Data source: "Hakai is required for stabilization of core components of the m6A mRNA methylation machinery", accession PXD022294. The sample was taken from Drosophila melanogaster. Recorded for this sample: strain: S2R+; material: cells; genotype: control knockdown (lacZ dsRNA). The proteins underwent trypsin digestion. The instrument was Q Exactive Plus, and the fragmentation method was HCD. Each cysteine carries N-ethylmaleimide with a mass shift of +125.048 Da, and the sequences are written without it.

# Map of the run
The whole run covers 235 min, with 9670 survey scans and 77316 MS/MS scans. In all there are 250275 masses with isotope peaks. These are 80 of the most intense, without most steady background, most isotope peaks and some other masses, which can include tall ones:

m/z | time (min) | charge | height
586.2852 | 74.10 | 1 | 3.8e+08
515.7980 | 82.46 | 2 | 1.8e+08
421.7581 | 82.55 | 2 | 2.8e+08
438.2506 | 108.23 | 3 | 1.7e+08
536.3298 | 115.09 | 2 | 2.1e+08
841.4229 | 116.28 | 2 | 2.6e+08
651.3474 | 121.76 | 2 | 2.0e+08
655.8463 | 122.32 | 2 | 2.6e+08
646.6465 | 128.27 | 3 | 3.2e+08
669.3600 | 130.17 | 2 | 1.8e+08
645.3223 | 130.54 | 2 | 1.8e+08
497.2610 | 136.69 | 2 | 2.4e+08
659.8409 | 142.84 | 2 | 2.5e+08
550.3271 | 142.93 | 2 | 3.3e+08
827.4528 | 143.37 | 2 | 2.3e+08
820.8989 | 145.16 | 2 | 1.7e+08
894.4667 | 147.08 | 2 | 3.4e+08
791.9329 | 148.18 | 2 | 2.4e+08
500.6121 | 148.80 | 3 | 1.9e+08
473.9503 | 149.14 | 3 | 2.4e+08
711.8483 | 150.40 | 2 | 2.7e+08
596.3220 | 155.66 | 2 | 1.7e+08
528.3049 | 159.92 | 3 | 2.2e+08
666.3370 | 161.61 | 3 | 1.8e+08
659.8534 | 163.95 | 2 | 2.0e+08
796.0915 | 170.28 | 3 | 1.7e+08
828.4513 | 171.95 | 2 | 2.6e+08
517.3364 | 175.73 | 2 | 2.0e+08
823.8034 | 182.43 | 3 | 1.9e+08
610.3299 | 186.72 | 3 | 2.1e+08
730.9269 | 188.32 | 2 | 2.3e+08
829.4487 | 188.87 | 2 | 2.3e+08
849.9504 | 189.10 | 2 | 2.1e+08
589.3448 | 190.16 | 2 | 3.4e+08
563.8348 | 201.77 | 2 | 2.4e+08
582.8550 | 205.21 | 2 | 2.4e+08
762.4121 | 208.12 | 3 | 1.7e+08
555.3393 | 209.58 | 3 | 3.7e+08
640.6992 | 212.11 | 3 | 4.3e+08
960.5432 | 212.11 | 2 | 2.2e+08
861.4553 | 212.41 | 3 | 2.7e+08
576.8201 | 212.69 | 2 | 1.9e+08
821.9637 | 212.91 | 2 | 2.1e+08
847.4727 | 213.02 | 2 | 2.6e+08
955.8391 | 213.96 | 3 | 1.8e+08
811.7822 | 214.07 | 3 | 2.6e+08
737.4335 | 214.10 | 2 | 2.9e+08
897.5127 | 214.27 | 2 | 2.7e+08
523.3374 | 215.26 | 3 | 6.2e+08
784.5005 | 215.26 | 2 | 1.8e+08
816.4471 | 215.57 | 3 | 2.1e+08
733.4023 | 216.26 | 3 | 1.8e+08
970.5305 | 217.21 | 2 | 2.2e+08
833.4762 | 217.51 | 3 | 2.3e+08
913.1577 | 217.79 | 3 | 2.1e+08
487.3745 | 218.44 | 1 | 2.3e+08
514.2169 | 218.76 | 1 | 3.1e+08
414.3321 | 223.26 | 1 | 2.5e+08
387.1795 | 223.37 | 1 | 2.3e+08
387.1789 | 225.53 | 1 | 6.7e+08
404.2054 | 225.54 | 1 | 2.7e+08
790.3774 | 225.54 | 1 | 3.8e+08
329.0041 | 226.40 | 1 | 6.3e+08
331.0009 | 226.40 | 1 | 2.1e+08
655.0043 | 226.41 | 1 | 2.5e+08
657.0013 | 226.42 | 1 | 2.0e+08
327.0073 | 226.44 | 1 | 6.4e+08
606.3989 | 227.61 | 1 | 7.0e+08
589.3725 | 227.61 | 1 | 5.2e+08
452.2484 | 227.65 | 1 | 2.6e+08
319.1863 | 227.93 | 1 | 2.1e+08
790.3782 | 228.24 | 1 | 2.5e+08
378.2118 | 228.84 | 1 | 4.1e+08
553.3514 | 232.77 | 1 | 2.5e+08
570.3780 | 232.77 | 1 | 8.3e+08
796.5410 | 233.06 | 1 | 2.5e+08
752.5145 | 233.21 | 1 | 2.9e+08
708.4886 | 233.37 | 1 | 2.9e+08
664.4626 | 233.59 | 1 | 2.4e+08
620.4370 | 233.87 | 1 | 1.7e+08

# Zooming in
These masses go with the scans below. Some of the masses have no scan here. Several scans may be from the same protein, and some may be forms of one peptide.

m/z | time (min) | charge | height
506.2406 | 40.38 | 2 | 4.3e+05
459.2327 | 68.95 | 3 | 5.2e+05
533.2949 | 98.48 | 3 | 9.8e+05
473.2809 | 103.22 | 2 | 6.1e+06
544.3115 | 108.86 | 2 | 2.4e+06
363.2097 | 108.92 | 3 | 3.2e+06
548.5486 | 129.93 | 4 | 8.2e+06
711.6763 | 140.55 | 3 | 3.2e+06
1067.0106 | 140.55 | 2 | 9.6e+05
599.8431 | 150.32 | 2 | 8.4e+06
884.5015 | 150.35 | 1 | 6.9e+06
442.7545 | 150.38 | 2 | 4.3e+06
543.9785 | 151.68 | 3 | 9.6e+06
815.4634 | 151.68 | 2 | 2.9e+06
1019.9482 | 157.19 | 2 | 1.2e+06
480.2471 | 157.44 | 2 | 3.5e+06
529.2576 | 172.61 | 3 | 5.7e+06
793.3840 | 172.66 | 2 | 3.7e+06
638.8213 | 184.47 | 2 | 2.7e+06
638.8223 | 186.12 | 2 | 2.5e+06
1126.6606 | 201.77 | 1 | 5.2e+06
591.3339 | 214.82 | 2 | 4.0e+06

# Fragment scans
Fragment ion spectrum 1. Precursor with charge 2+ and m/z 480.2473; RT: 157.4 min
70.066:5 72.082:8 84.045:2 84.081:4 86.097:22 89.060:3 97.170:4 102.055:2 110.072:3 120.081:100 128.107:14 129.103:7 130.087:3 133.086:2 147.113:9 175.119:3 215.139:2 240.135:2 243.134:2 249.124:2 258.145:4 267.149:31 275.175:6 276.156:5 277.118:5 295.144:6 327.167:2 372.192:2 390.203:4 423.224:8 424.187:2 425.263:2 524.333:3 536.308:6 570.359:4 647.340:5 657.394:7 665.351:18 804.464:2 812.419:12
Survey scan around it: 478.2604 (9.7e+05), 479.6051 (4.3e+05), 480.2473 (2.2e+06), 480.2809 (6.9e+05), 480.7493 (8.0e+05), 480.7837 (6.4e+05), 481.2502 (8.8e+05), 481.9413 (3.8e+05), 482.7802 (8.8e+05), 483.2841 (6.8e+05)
Peak annotations: 147.113 = y1 +K | 276.156 = y2 +E | 423.224 = y3 +F | 536.308 = y4 +I | 665.351 = y5 +E | 812.419 = y6 +F | 295.144 = b2 +FF | 424.187 = b3 +E | 129.103 = y1-H2O | 130.087 = y1-NH3 | 258.145 = y2-H2O | 647.340 = y5-H2O | 267.149 = a2 | 215.139 = internal-EI-CO | 243.134 = internal-EI | 249.124 = internal-FE-CO | 277.118 = internal-FE | 372.192 = internal-FEI-H2O | 390.203 = internal-FEI | 84.045 = Imm-E-H2O | 84.081 = Imm-K-NH3 | 86.097 = Imm-L/I | 102.055 = Imm-E | 120.081 = Imm-F
ID: FFEIFEK
Confidence in the match: 0.99

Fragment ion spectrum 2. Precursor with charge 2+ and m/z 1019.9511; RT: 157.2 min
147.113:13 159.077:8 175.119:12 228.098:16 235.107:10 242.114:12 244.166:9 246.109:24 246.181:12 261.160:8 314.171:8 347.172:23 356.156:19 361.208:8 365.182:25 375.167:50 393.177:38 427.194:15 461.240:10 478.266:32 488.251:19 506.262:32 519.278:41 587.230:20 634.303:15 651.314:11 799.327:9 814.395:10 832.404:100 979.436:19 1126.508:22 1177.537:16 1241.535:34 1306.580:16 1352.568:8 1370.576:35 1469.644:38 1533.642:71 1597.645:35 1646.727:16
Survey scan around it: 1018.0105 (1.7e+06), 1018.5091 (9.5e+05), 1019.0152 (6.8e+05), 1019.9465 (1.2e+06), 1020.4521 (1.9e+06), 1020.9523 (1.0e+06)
Peak annotations: 147.113 = y1 +K | 246.181 = y2 +V | 361.208 = y3 +D | 519.278 = y5 +GT | 634.303 = y6 +D | 832.404 = y8 +PT | 979.436 = y9 +M(+15.99) | 1126.508 = y10 +F | 1241.535 = y11 +D | 1370.576 = y12 +E | 1533.642 = y13 +Y | 1646.727 = y14 +I | 159.077 = b2 +TG | 246.109 = b3 +S | 393.177 = b4 +F | 506.262 = b5 +I | 814.395 = y8-H2O | 1177.537 = y11-CH4SO | 1306.580 = y12-CH4SO | 1352.568 = y12-H2O | 1469.644 = y13-CH4SO | 228.098 = b3-H2O | 375.167 = b4-H2O | 488.251 = b5-H2O | 651.314 = b6-H2O | 365.182 = a4 | 478.266 = a5 | 235.107 = internal-SF | 261.160 = internal-FI | 587.230 = internal-PTDGTD
ID: TGSFIYEDFM(+15.99)PTDGTDVK
Confidence in the match: 0.99

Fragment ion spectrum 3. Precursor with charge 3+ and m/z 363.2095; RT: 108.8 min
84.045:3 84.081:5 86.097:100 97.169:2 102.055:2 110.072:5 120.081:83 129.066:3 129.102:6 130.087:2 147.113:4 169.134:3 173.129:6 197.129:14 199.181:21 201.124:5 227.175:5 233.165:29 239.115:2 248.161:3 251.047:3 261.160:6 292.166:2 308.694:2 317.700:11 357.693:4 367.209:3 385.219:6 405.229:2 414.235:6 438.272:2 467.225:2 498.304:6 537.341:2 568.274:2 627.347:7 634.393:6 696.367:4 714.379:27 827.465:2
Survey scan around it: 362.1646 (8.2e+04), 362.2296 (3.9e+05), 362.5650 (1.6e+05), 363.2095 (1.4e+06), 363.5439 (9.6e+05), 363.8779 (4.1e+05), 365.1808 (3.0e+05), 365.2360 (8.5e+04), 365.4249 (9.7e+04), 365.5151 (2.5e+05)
Peak annotations: 147.113 = y1 +K | 248.161 = y2 +T | 385.219 = y3 +H | 498.304 = y4 +I | 627.347 = y5 +E | 714.379 = y6 +S | 357.693 = y6++ | 827.465 = y7 +L | 414.235 = y7++ | 261.160 = b2 +FL | 129.102 = y1-H2O | 130.087 = y1-NH3 | 367.209 = y3-H2O | 696.367 = y6-H2O | 405.229 = y7-H2O++ | 233.165 = a2 | 173.129 = internal-LS-CO | 199.181 = internal-LL-CO | 201.124 = internal-LS | 227.175 = internal-LL | 239.115 = internal-HT | 467.225 = internal-SEIH | 84.045 = Imm-E-H2O | 84.081 = Imm-K-NH3 | 86.097 = Imm-L/I | 102.055 = Imm-E | 110.072 = Imm-H | 120.081 = Imm-F
ID: FLLSEIHTK
Confidence in the match: 0.99

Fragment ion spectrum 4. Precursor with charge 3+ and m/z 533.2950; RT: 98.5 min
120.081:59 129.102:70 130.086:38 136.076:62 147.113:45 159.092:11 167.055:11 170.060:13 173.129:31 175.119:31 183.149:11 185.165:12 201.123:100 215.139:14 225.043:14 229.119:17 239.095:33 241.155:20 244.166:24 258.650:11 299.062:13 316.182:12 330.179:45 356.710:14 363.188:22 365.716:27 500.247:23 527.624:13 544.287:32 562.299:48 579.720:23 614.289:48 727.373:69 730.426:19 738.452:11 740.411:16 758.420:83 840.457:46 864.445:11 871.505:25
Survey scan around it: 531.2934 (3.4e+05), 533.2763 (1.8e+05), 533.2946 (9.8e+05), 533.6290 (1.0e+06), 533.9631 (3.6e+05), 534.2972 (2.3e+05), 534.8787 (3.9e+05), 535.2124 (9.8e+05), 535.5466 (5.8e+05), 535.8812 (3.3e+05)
Peak annotations: 147.113 = y1 +K | 363.188 = y3 +SE | 500.247 = y4 +H | 614.289 = y5 +N | 727.373 = y6 +L | 840.457 = y7 +I | 562.299 = b4 | 330.179 = b5++ +P | 758.420 = b6 +V | 871.505 = b7 +I | 129.102 = y1-H2O | 130.086 = y1-NH3 | 544.287 = b4-H2O | 740.411 = b6-H2O | 215.139 = a2 | 730.426 = a6 | 527.624 = parent-NH3+++ | 136.076 = Imm-Y
ID: EIRYPVILNHSEK
Confidence in the match: 0.99

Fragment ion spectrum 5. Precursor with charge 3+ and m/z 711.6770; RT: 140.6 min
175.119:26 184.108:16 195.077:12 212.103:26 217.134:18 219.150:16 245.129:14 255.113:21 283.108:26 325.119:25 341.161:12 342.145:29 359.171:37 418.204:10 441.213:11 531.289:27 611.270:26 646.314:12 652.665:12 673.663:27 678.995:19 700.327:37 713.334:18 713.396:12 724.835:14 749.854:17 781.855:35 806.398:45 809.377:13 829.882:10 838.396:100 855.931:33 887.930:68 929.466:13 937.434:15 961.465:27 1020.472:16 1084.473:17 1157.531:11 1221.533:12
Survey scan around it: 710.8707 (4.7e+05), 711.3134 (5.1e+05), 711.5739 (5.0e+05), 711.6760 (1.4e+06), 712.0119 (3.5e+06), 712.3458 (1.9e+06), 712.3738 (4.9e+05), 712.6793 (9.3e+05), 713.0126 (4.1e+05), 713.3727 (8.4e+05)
Peak annotations: 175.119 = y1 +R | 418.204 = y3 +QD | 531.289 = y4 +I | 646.314 = y5 +D | 809.377 = y6 +Y | 937.434 = y7 +Q | 1084.473 = y8 +M(+15.99) | 1221.533 = y9 +H | 611.270 = y9++ | 724.835 = y11++ +NL | 781.855 = y12++ +N | 838.396 = y13++ +L | 887.930 = y14++ +V | 961.465 = y15++ +F | 673.663 = y16+++ +P | 212.103 = b2 +NP | 359.171 = b3 +F | 1020.472 = y8-CH4SO | 1157.531 = y9-CH4SO | 749.854 = y12-CH4SO++ | 806.398 = y13-CH4SO++ | 829.882 = y13-NH3++ | 855.931 = y14-CH4SO++ | 929.466 = y15-CH4SO++ | 195.077 = b2-NH3 | 341.161 = b3-H2O | 342.145 = b3-NH3 | 441.213 = b4-NH3 | 184.108 = a2 | 217.134 = internal-PF-CO | 245.129 = internal-PF
ID: NPFVLNNLHM(+15.99)QYDIQDR
Confidence in the match: 0.99

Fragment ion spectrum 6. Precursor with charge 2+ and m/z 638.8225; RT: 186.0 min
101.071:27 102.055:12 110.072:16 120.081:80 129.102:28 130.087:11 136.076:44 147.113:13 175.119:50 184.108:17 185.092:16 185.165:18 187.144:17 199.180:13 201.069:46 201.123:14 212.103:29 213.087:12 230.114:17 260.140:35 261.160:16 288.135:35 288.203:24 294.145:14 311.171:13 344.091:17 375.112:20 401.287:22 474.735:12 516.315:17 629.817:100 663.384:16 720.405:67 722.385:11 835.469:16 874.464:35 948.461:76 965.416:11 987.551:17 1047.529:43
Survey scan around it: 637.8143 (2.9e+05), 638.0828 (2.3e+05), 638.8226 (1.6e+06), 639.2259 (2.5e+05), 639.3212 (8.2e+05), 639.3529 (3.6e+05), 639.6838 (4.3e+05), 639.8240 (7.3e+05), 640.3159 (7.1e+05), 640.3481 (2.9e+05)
Peak annotations: 175.119 = y1 +R | 288.203 = y2 +L | 401.287 = y3 +L | 516.315 = y4 +D | 663.384 = y5 +F | 720.405 = y6 +G | 948.461 = y7 +C | 474.735 = y7++ | 1047.529 = y8 +V | 230.114 = b2 +QT | 212.103 = b2-H2O | 213.087 = b2-NH3 | 311.171 = b3-H2O | 101.071 = a1 | 629.817 = parent-H2O++ | 201.123 = internal-TV | 120.081 = Imm-F
ID: QTVCGFDLLR
Confidence in the match: 0.99

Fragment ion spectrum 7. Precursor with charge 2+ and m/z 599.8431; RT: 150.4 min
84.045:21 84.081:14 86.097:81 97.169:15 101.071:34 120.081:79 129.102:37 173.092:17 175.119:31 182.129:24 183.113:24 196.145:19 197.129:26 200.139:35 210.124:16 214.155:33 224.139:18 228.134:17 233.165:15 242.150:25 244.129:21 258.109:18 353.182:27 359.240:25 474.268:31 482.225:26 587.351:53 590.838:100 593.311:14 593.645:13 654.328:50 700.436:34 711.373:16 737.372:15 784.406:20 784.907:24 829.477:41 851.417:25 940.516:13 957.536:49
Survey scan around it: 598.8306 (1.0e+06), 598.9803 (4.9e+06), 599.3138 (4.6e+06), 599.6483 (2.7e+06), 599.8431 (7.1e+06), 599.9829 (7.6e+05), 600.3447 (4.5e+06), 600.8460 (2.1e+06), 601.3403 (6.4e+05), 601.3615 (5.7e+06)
Peak annotations: 175.119 = y1 +R | 359.240 = y3 +IA | 474.268 = y4 +D | 587.351 = y5 +L | 700.436 = y6 +I | 829.477 = y7 +E | 957.536 = y8 +Q | 242.150 = b2 +QL | 940.516 = y8-NH3 | 224.139 = b2-H2O | 353.182 = b3-NH3 | 482.225 = b4-NH3 | 101.071 = a1 | 214.155 = a2 | 590.838 = parent-H2O++ | 258.109 = internal-QE | 84.045 = Imm-E-H2O | 86.097 = Imm-L/I
ID: QLQEILDIAR
Confidence in the match: 0.99

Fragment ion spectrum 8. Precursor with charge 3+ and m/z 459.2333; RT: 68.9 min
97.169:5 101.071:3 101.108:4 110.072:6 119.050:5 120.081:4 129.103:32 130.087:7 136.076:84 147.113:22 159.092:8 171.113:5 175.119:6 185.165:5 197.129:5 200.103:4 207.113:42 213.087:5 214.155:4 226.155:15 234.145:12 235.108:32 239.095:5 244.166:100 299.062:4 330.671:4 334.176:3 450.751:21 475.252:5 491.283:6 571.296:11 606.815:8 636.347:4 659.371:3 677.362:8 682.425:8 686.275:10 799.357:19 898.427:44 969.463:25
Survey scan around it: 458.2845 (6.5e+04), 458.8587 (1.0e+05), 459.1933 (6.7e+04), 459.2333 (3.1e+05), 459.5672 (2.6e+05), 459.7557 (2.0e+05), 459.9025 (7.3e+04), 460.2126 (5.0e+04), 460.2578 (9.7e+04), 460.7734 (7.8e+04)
Peak annotations: 147.113 = y1 +K | 244.166 = y2 +P | 571.296 = y10++ | 606.815 = y11++ +A | 235.108 = b2 +YA | 334.176 = b3 +V | 129.103 = y1-H2O | 130.087 = y1-NH3 | 226.155 = y2-H2O | 207.113 = a2 | 171.113 = internal-AV | 213.087 = internal-PD | 101.108 = Imm-K | 136.076 = Imm-Y
ID: YAVLDRDSPDPK
Confidence in the match: 0.90

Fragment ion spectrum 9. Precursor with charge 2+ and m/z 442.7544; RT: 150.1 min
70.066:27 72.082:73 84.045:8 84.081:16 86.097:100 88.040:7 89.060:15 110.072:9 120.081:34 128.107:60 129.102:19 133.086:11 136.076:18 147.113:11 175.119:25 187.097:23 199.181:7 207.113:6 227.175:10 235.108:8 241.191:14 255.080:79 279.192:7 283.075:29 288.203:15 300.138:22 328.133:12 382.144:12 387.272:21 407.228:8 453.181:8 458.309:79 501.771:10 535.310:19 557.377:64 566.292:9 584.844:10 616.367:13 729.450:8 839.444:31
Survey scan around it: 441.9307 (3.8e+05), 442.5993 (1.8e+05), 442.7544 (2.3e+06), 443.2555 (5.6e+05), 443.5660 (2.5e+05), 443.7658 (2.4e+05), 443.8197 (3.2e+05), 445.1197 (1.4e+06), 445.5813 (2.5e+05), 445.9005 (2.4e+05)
Peak annotations: 175.119 = y1 +R | 288.203 = y2 +I | 387.272 = y3 +V | 458.309 = y4 +A | 557.377 = y5 +V | 279.192 = y5++ | 328.133 = b2 +CV | 300.138 = a2 | 72.082 = Imm-V | 86.097 = Imm-L/I
ID: CVVAVIR
Confidence in the match: 0.99

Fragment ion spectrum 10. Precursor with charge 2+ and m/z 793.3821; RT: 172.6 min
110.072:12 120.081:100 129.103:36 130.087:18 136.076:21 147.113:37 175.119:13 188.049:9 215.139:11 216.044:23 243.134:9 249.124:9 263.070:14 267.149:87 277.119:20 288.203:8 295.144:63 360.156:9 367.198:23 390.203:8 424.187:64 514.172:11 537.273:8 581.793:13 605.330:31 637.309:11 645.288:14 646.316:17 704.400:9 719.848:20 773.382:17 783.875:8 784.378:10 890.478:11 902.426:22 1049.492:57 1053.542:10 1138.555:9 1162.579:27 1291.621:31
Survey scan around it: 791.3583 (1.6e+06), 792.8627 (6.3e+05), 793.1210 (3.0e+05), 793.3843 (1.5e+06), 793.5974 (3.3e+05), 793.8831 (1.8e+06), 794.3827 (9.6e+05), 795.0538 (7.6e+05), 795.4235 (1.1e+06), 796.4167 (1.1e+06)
Relative to scan 1, the neutral mass is about 626.27 Da heavier. The peaks in common include that scan's b2, b3 and y1. Shifted by that mass: scan 1's y2 to 902.426 (y7 here), y3 to 1049.492 (y8 here), y4 to 1162.579 (y9 here), y5 to 1291.621 (y10 here).
Peak annotations: 147.113 = y1 +K | 367.198 = y3 +GY | 645.288 = y5 +YD | 773.382 = y6 +K | 902.426 = y7 +E | 1049.492 = y8 +F | 1162.579 = y9 +I | 581.793 = y9++ | 1291.621 = y10 +E | 646.316 = y10++ | 719.848 = y11++ +F | 295.144 = b2 +FF | 424.187 = b3 +E | 537.273 = b4 +I | 129.103 = y1-H2O | 130.087 = y1-NH3 | 637.309 = y10-H2O++ | 267.149 = a2 | 784.378 = parent-H2O++ | 215.139 = internal-EI-CO | 243.134 = internal-EI | 249.124 = internal-FE-CO | 277.119 = internal-FE | 390.203 = internal-FEI | 120.081 = Imm-F | 136.076 = Imm-Y
ID: FFEIFEKYDGYK
Confidence in the match: 0.99

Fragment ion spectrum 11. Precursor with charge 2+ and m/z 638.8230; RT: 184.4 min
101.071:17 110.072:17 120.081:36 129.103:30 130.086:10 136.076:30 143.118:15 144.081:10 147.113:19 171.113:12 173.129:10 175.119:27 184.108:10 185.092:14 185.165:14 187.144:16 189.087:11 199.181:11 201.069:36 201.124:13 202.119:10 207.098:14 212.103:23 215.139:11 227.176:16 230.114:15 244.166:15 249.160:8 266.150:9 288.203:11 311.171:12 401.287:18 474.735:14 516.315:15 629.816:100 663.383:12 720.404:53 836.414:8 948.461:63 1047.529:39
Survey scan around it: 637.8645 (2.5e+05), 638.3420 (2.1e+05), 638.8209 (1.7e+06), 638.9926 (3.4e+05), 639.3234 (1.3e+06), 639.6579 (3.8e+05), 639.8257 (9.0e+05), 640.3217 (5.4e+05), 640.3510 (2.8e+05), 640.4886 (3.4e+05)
Same precursor as scan 6, but 2 min earlier. Recurring here: scan 6's y2, y3, y4, y5, y6, y7, y7++ and y8.
Peak annotations: 175.119 = y1 +R | 288.203 = y2 +L | 401.287 = y3 +L | 516.315 = y4 +D | 663.383 = y5 +F | 720.404 = y6 +G | 948.461 = y7 +C | 474.735 = y7++ | 1047.529 = y8 +V | 230.114 = b2 +QT | 212.103 = b2-H2O | 311.171 = b3-H2O | 101.071 = a1 | 202.119 = a2 | 629.816 = parent-H2O++ | 173.129 = internal-TV-CO | 199.181 = internal-LL-CO | 201.124 = internal-TV | 227.176 = internal-LL | 120.081 = Imm-F
ID: QTVCGFDLLR
Confidence in the match: 0.99

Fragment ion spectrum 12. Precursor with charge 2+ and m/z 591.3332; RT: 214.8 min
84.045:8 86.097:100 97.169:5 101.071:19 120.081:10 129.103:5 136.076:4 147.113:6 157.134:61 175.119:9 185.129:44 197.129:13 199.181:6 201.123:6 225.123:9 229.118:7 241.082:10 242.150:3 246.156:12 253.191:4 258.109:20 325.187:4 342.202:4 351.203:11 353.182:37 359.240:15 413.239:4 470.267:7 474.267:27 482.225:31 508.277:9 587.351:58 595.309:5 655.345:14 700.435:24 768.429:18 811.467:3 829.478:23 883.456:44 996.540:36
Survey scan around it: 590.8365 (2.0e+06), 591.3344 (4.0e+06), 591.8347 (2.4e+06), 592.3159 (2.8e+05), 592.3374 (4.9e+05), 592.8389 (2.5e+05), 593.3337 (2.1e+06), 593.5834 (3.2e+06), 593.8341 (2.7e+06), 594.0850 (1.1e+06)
Against scan 7, this peptide measures about 17.02 Da lighter. Shared peaks include that scan's y1, y3, y4, y5, y6 and y7. Moved by the same mass: that scan's b2 to 225.123.
Peak annotations: 175.119 = y1 +R | 246.156 = y2 +A | 359.240 = y3 +I | 474.267 = y4 +D | 587.351 = y5 +L | 700.435 = y6 +I | 829.478 = y7 +E | 225.123 = b2 +(-17.03)-QL | 353.182 = b3 +Q | 482.225 = b4 +E | 595.309 = b5 +I | 811.467 = y7-H2O | 470.267 = y8-H2O++ | 84.045 = a1 | 197.129 = a2 | 325.187 = a3 | 157.134 = internal-IA-CO | 185.129 = internal-IA | 201.123 = internal-LD-CO | 229.118 = internal-LD | 242.150 = internal-LQ | 258.109 = internal-QE | 342.202 = internal-ILD | 413.239 = internal-LDIA | 86.097 = Imm-L/I | 101.071 = Imm-Q
ID: (-17.03)-QLQEILDIAR
Confidence in the match: 0.90

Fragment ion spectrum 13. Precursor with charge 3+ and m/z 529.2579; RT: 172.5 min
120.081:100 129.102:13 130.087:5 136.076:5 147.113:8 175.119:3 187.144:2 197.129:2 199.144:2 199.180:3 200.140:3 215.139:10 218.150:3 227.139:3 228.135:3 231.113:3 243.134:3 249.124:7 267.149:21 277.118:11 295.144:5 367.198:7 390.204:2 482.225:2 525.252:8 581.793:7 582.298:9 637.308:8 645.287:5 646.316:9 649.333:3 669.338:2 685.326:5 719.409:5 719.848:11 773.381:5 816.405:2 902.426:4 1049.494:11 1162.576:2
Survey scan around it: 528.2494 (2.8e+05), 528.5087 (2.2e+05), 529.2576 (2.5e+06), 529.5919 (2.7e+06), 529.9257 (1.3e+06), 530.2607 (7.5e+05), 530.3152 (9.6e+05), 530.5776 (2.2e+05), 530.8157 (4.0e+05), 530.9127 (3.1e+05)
The same neutral mass as scan 10, at another charge and at about the same time. The peaks in common include that scan's y5, y6, y7, y8, y9, y9++, y10++ and y11++.
Peak annotations: 147.113 = y1 +K | 367.198 = y3 +GY | 482.225 = y4 +D | 645.287 = y5 +Y | 773.381 = y6 +K | 902.426 = y7 +E | 1049.494 = y8 +F | 525.252 = y8++ | 1162.576 = y9 +I | 581.793 = y9++ | 646.316 = y10++ +E | 719.848 = y11++ +F | 295.144 = b2 +FF | 129.102 = y1-H2O | 130.087 = y1-NH3 | 637.308 = y10-H2O++ | 267.149 = a2 | 215.139 = internal-EI-CO | 243.134 = internal-EI | 249.124 = internal-FE-CO | 277.118 = internal-FE | 390.204 = internal-FEI | 120.081 = Imm-F | 136.076 = Imm-Y | 582.298 = y9++ iso1
ID: FFEIFEKYDGYK
Confidence in the match: 0.99

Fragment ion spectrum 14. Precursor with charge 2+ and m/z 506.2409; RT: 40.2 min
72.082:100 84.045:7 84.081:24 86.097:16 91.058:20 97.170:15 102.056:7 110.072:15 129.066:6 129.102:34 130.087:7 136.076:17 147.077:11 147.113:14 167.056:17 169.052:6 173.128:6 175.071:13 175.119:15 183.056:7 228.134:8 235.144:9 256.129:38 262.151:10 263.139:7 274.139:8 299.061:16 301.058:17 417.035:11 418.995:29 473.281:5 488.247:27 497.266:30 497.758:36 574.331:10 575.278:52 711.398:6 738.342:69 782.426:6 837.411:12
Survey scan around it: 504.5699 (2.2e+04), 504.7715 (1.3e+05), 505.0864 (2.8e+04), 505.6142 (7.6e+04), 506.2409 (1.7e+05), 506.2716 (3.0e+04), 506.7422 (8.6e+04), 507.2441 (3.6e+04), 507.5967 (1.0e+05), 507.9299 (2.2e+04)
Peak annotations: 175.119 = y1 +R | 262.151 = y2 +S | 488.247 = y4 +PE | 575.278 = y5 +S | 738.342 = y6 +Y | 837.411 = y7 +V | 175.071 = b2 +SS | 274.139 = b3 +V | 256.129 = b3-H2O | 147.077 = a2 | 235.144 = internal-VY-CO | 263.139 = internal-VY | 72.082 = Imm-V | 84.045 = Imm-E-H2O | 102.056 = Imm-E | 136.076 = Imm-Y
ID: SSVYSPESR
Confidence in the match: 0.98

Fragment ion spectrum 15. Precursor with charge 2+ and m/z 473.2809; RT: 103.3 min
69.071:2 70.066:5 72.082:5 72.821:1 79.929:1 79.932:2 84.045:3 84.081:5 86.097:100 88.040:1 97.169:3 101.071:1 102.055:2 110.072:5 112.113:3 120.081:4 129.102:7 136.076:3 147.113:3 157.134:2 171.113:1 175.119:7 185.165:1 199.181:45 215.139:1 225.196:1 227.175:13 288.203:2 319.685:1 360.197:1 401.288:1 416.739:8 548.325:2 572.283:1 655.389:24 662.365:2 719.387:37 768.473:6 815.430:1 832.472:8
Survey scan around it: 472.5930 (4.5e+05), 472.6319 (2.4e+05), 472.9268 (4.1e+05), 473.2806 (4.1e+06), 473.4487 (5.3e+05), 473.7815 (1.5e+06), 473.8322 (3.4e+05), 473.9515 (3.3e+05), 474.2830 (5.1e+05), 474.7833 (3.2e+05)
Peak annotations: 175.119 = y1 +R | 288.203 = y2 +L | 401.288 = y3 +I | 548.325 = y4 +M(+15.99) | 662.365 = y5 +N | 719.387 = y6 +G | 360.197 = y6++ | 832.472 = y7 +L | 416.739 = y7++ | 227.175 = b2 +IL | 655.389 = y6-CH4SO | 768.473 = y7-CH4SO | 199.181 = a2 | 171.113 = internal-LG | 86.097 = Imm-L/I
ID: ILGNM(+15.99)ILR
Confidence in the match: 0.99

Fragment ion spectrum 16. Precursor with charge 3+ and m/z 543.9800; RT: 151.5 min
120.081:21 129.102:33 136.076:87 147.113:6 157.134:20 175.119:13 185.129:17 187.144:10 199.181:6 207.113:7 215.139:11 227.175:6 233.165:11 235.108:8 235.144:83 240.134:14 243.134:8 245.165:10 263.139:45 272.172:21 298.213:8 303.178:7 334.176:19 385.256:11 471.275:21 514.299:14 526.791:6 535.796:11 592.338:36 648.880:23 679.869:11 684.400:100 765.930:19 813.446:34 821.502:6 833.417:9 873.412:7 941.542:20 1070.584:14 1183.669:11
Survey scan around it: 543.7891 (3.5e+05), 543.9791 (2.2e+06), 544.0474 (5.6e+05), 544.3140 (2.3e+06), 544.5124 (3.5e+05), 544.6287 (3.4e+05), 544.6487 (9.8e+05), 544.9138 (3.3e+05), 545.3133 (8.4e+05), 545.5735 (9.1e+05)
Peak annotations: 175.119 = y1 +R | 272.172 = y2 +P | 385.256 = y3 +I | 514.299 = y4 +E | 684.400 = y6 +GI | 813.446 = y7 +E | 941.542 = y8 +K | 471.275 = y8++ | 1070.584 = y9 +E | 535.796 = y9++ | 1183.669 = y10 +L | 592.338 = y10++ | 648.880 = y11++ +I | 765.930 = y13++ +YA | 263.139 = b2 +VY | 334.176 = b3 +A | 526.791 = y9-H2O++ | 235.144 = a2 | 157.134 = internal-AI-CO | 185.129 = internal-AI | 199.181 = internal-IL-CO | 207.113 = internal-YA-CO | 215.139 = internal-LE-CO | 227.175 = internal-IL | 235.108 = internal-YA | 243.134 = internal-LE | 298.213 = internal-AIL | 136.076 = Imm-Y
ID: VYAILEKEGIEIPR
Confidence in the match: 0.99

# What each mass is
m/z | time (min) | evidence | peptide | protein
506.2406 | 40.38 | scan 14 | SSVYSPESR | l(1)G0196
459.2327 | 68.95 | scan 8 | YAVLDRDSPDPK | l(1)G0196
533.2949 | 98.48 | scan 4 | EIRYPVILNHSEK | l(1)G0196
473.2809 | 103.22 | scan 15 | ILGNM(+15.99)ILR | l(1)G0196
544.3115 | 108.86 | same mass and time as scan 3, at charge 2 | FLLSEIHTK | l(1)G0196
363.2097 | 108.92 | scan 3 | FLLSEIHTK | l(1)G0196
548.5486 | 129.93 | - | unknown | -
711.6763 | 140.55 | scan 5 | NPFVLNNLHM(+15.99)QYDIQDR | l(1)G0196
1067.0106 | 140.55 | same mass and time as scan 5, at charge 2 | NPFVLNNLHM(+15.99)QYDIQDR | l(1)G0196
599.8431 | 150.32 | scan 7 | QLQEILDIAR | l(1)G0196
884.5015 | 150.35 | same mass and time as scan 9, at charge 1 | CVVAVIR | l(1)G0196
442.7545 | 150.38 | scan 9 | CVVAVIR | l(1)G0196
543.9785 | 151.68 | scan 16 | VYAILEKEGIEIPR | l(1)G0196
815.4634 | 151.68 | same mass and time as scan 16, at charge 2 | VYAILEKEGIEIPR | l(1)G0196
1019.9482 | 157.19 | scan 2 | TGSFIYEDFM(+15.99)PTDGTDVK | l(1)G0196
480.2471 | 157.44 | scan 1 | FFEIFEK | l(1)G0196
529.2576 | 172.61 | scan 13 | FFEIFEKYDGYK | l(1)G0196
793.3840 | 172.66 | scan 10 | FFEIFEKYDGYK | l(1)G0196
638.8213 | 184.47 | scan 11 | QTVCGFDLLR | l(1)G0196
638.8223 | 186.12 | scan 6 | QTVCGFDLLR | l(1)G0196
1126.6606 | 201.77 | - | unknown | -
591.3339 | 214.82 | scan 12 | (-17.03)-QLQEILDIAR | l(1)G0196

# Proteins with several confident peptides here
- Scans 1, 2, 3, 4, 5, 6, 7, 8, 9, 10, 11, 12, 13, 14, 15 and 16: 13 peptides of Inositol hexakisphosphate and diphosphoinositol-pentakisphosphate kinase (l(1)G0196, Q9VR59). These scans cover residues 141-157, 160-185, 242-250, 254-271, 302-314, 326-335, 364-371, 405-411, 430-441 and 452-470 of its 1696 residues.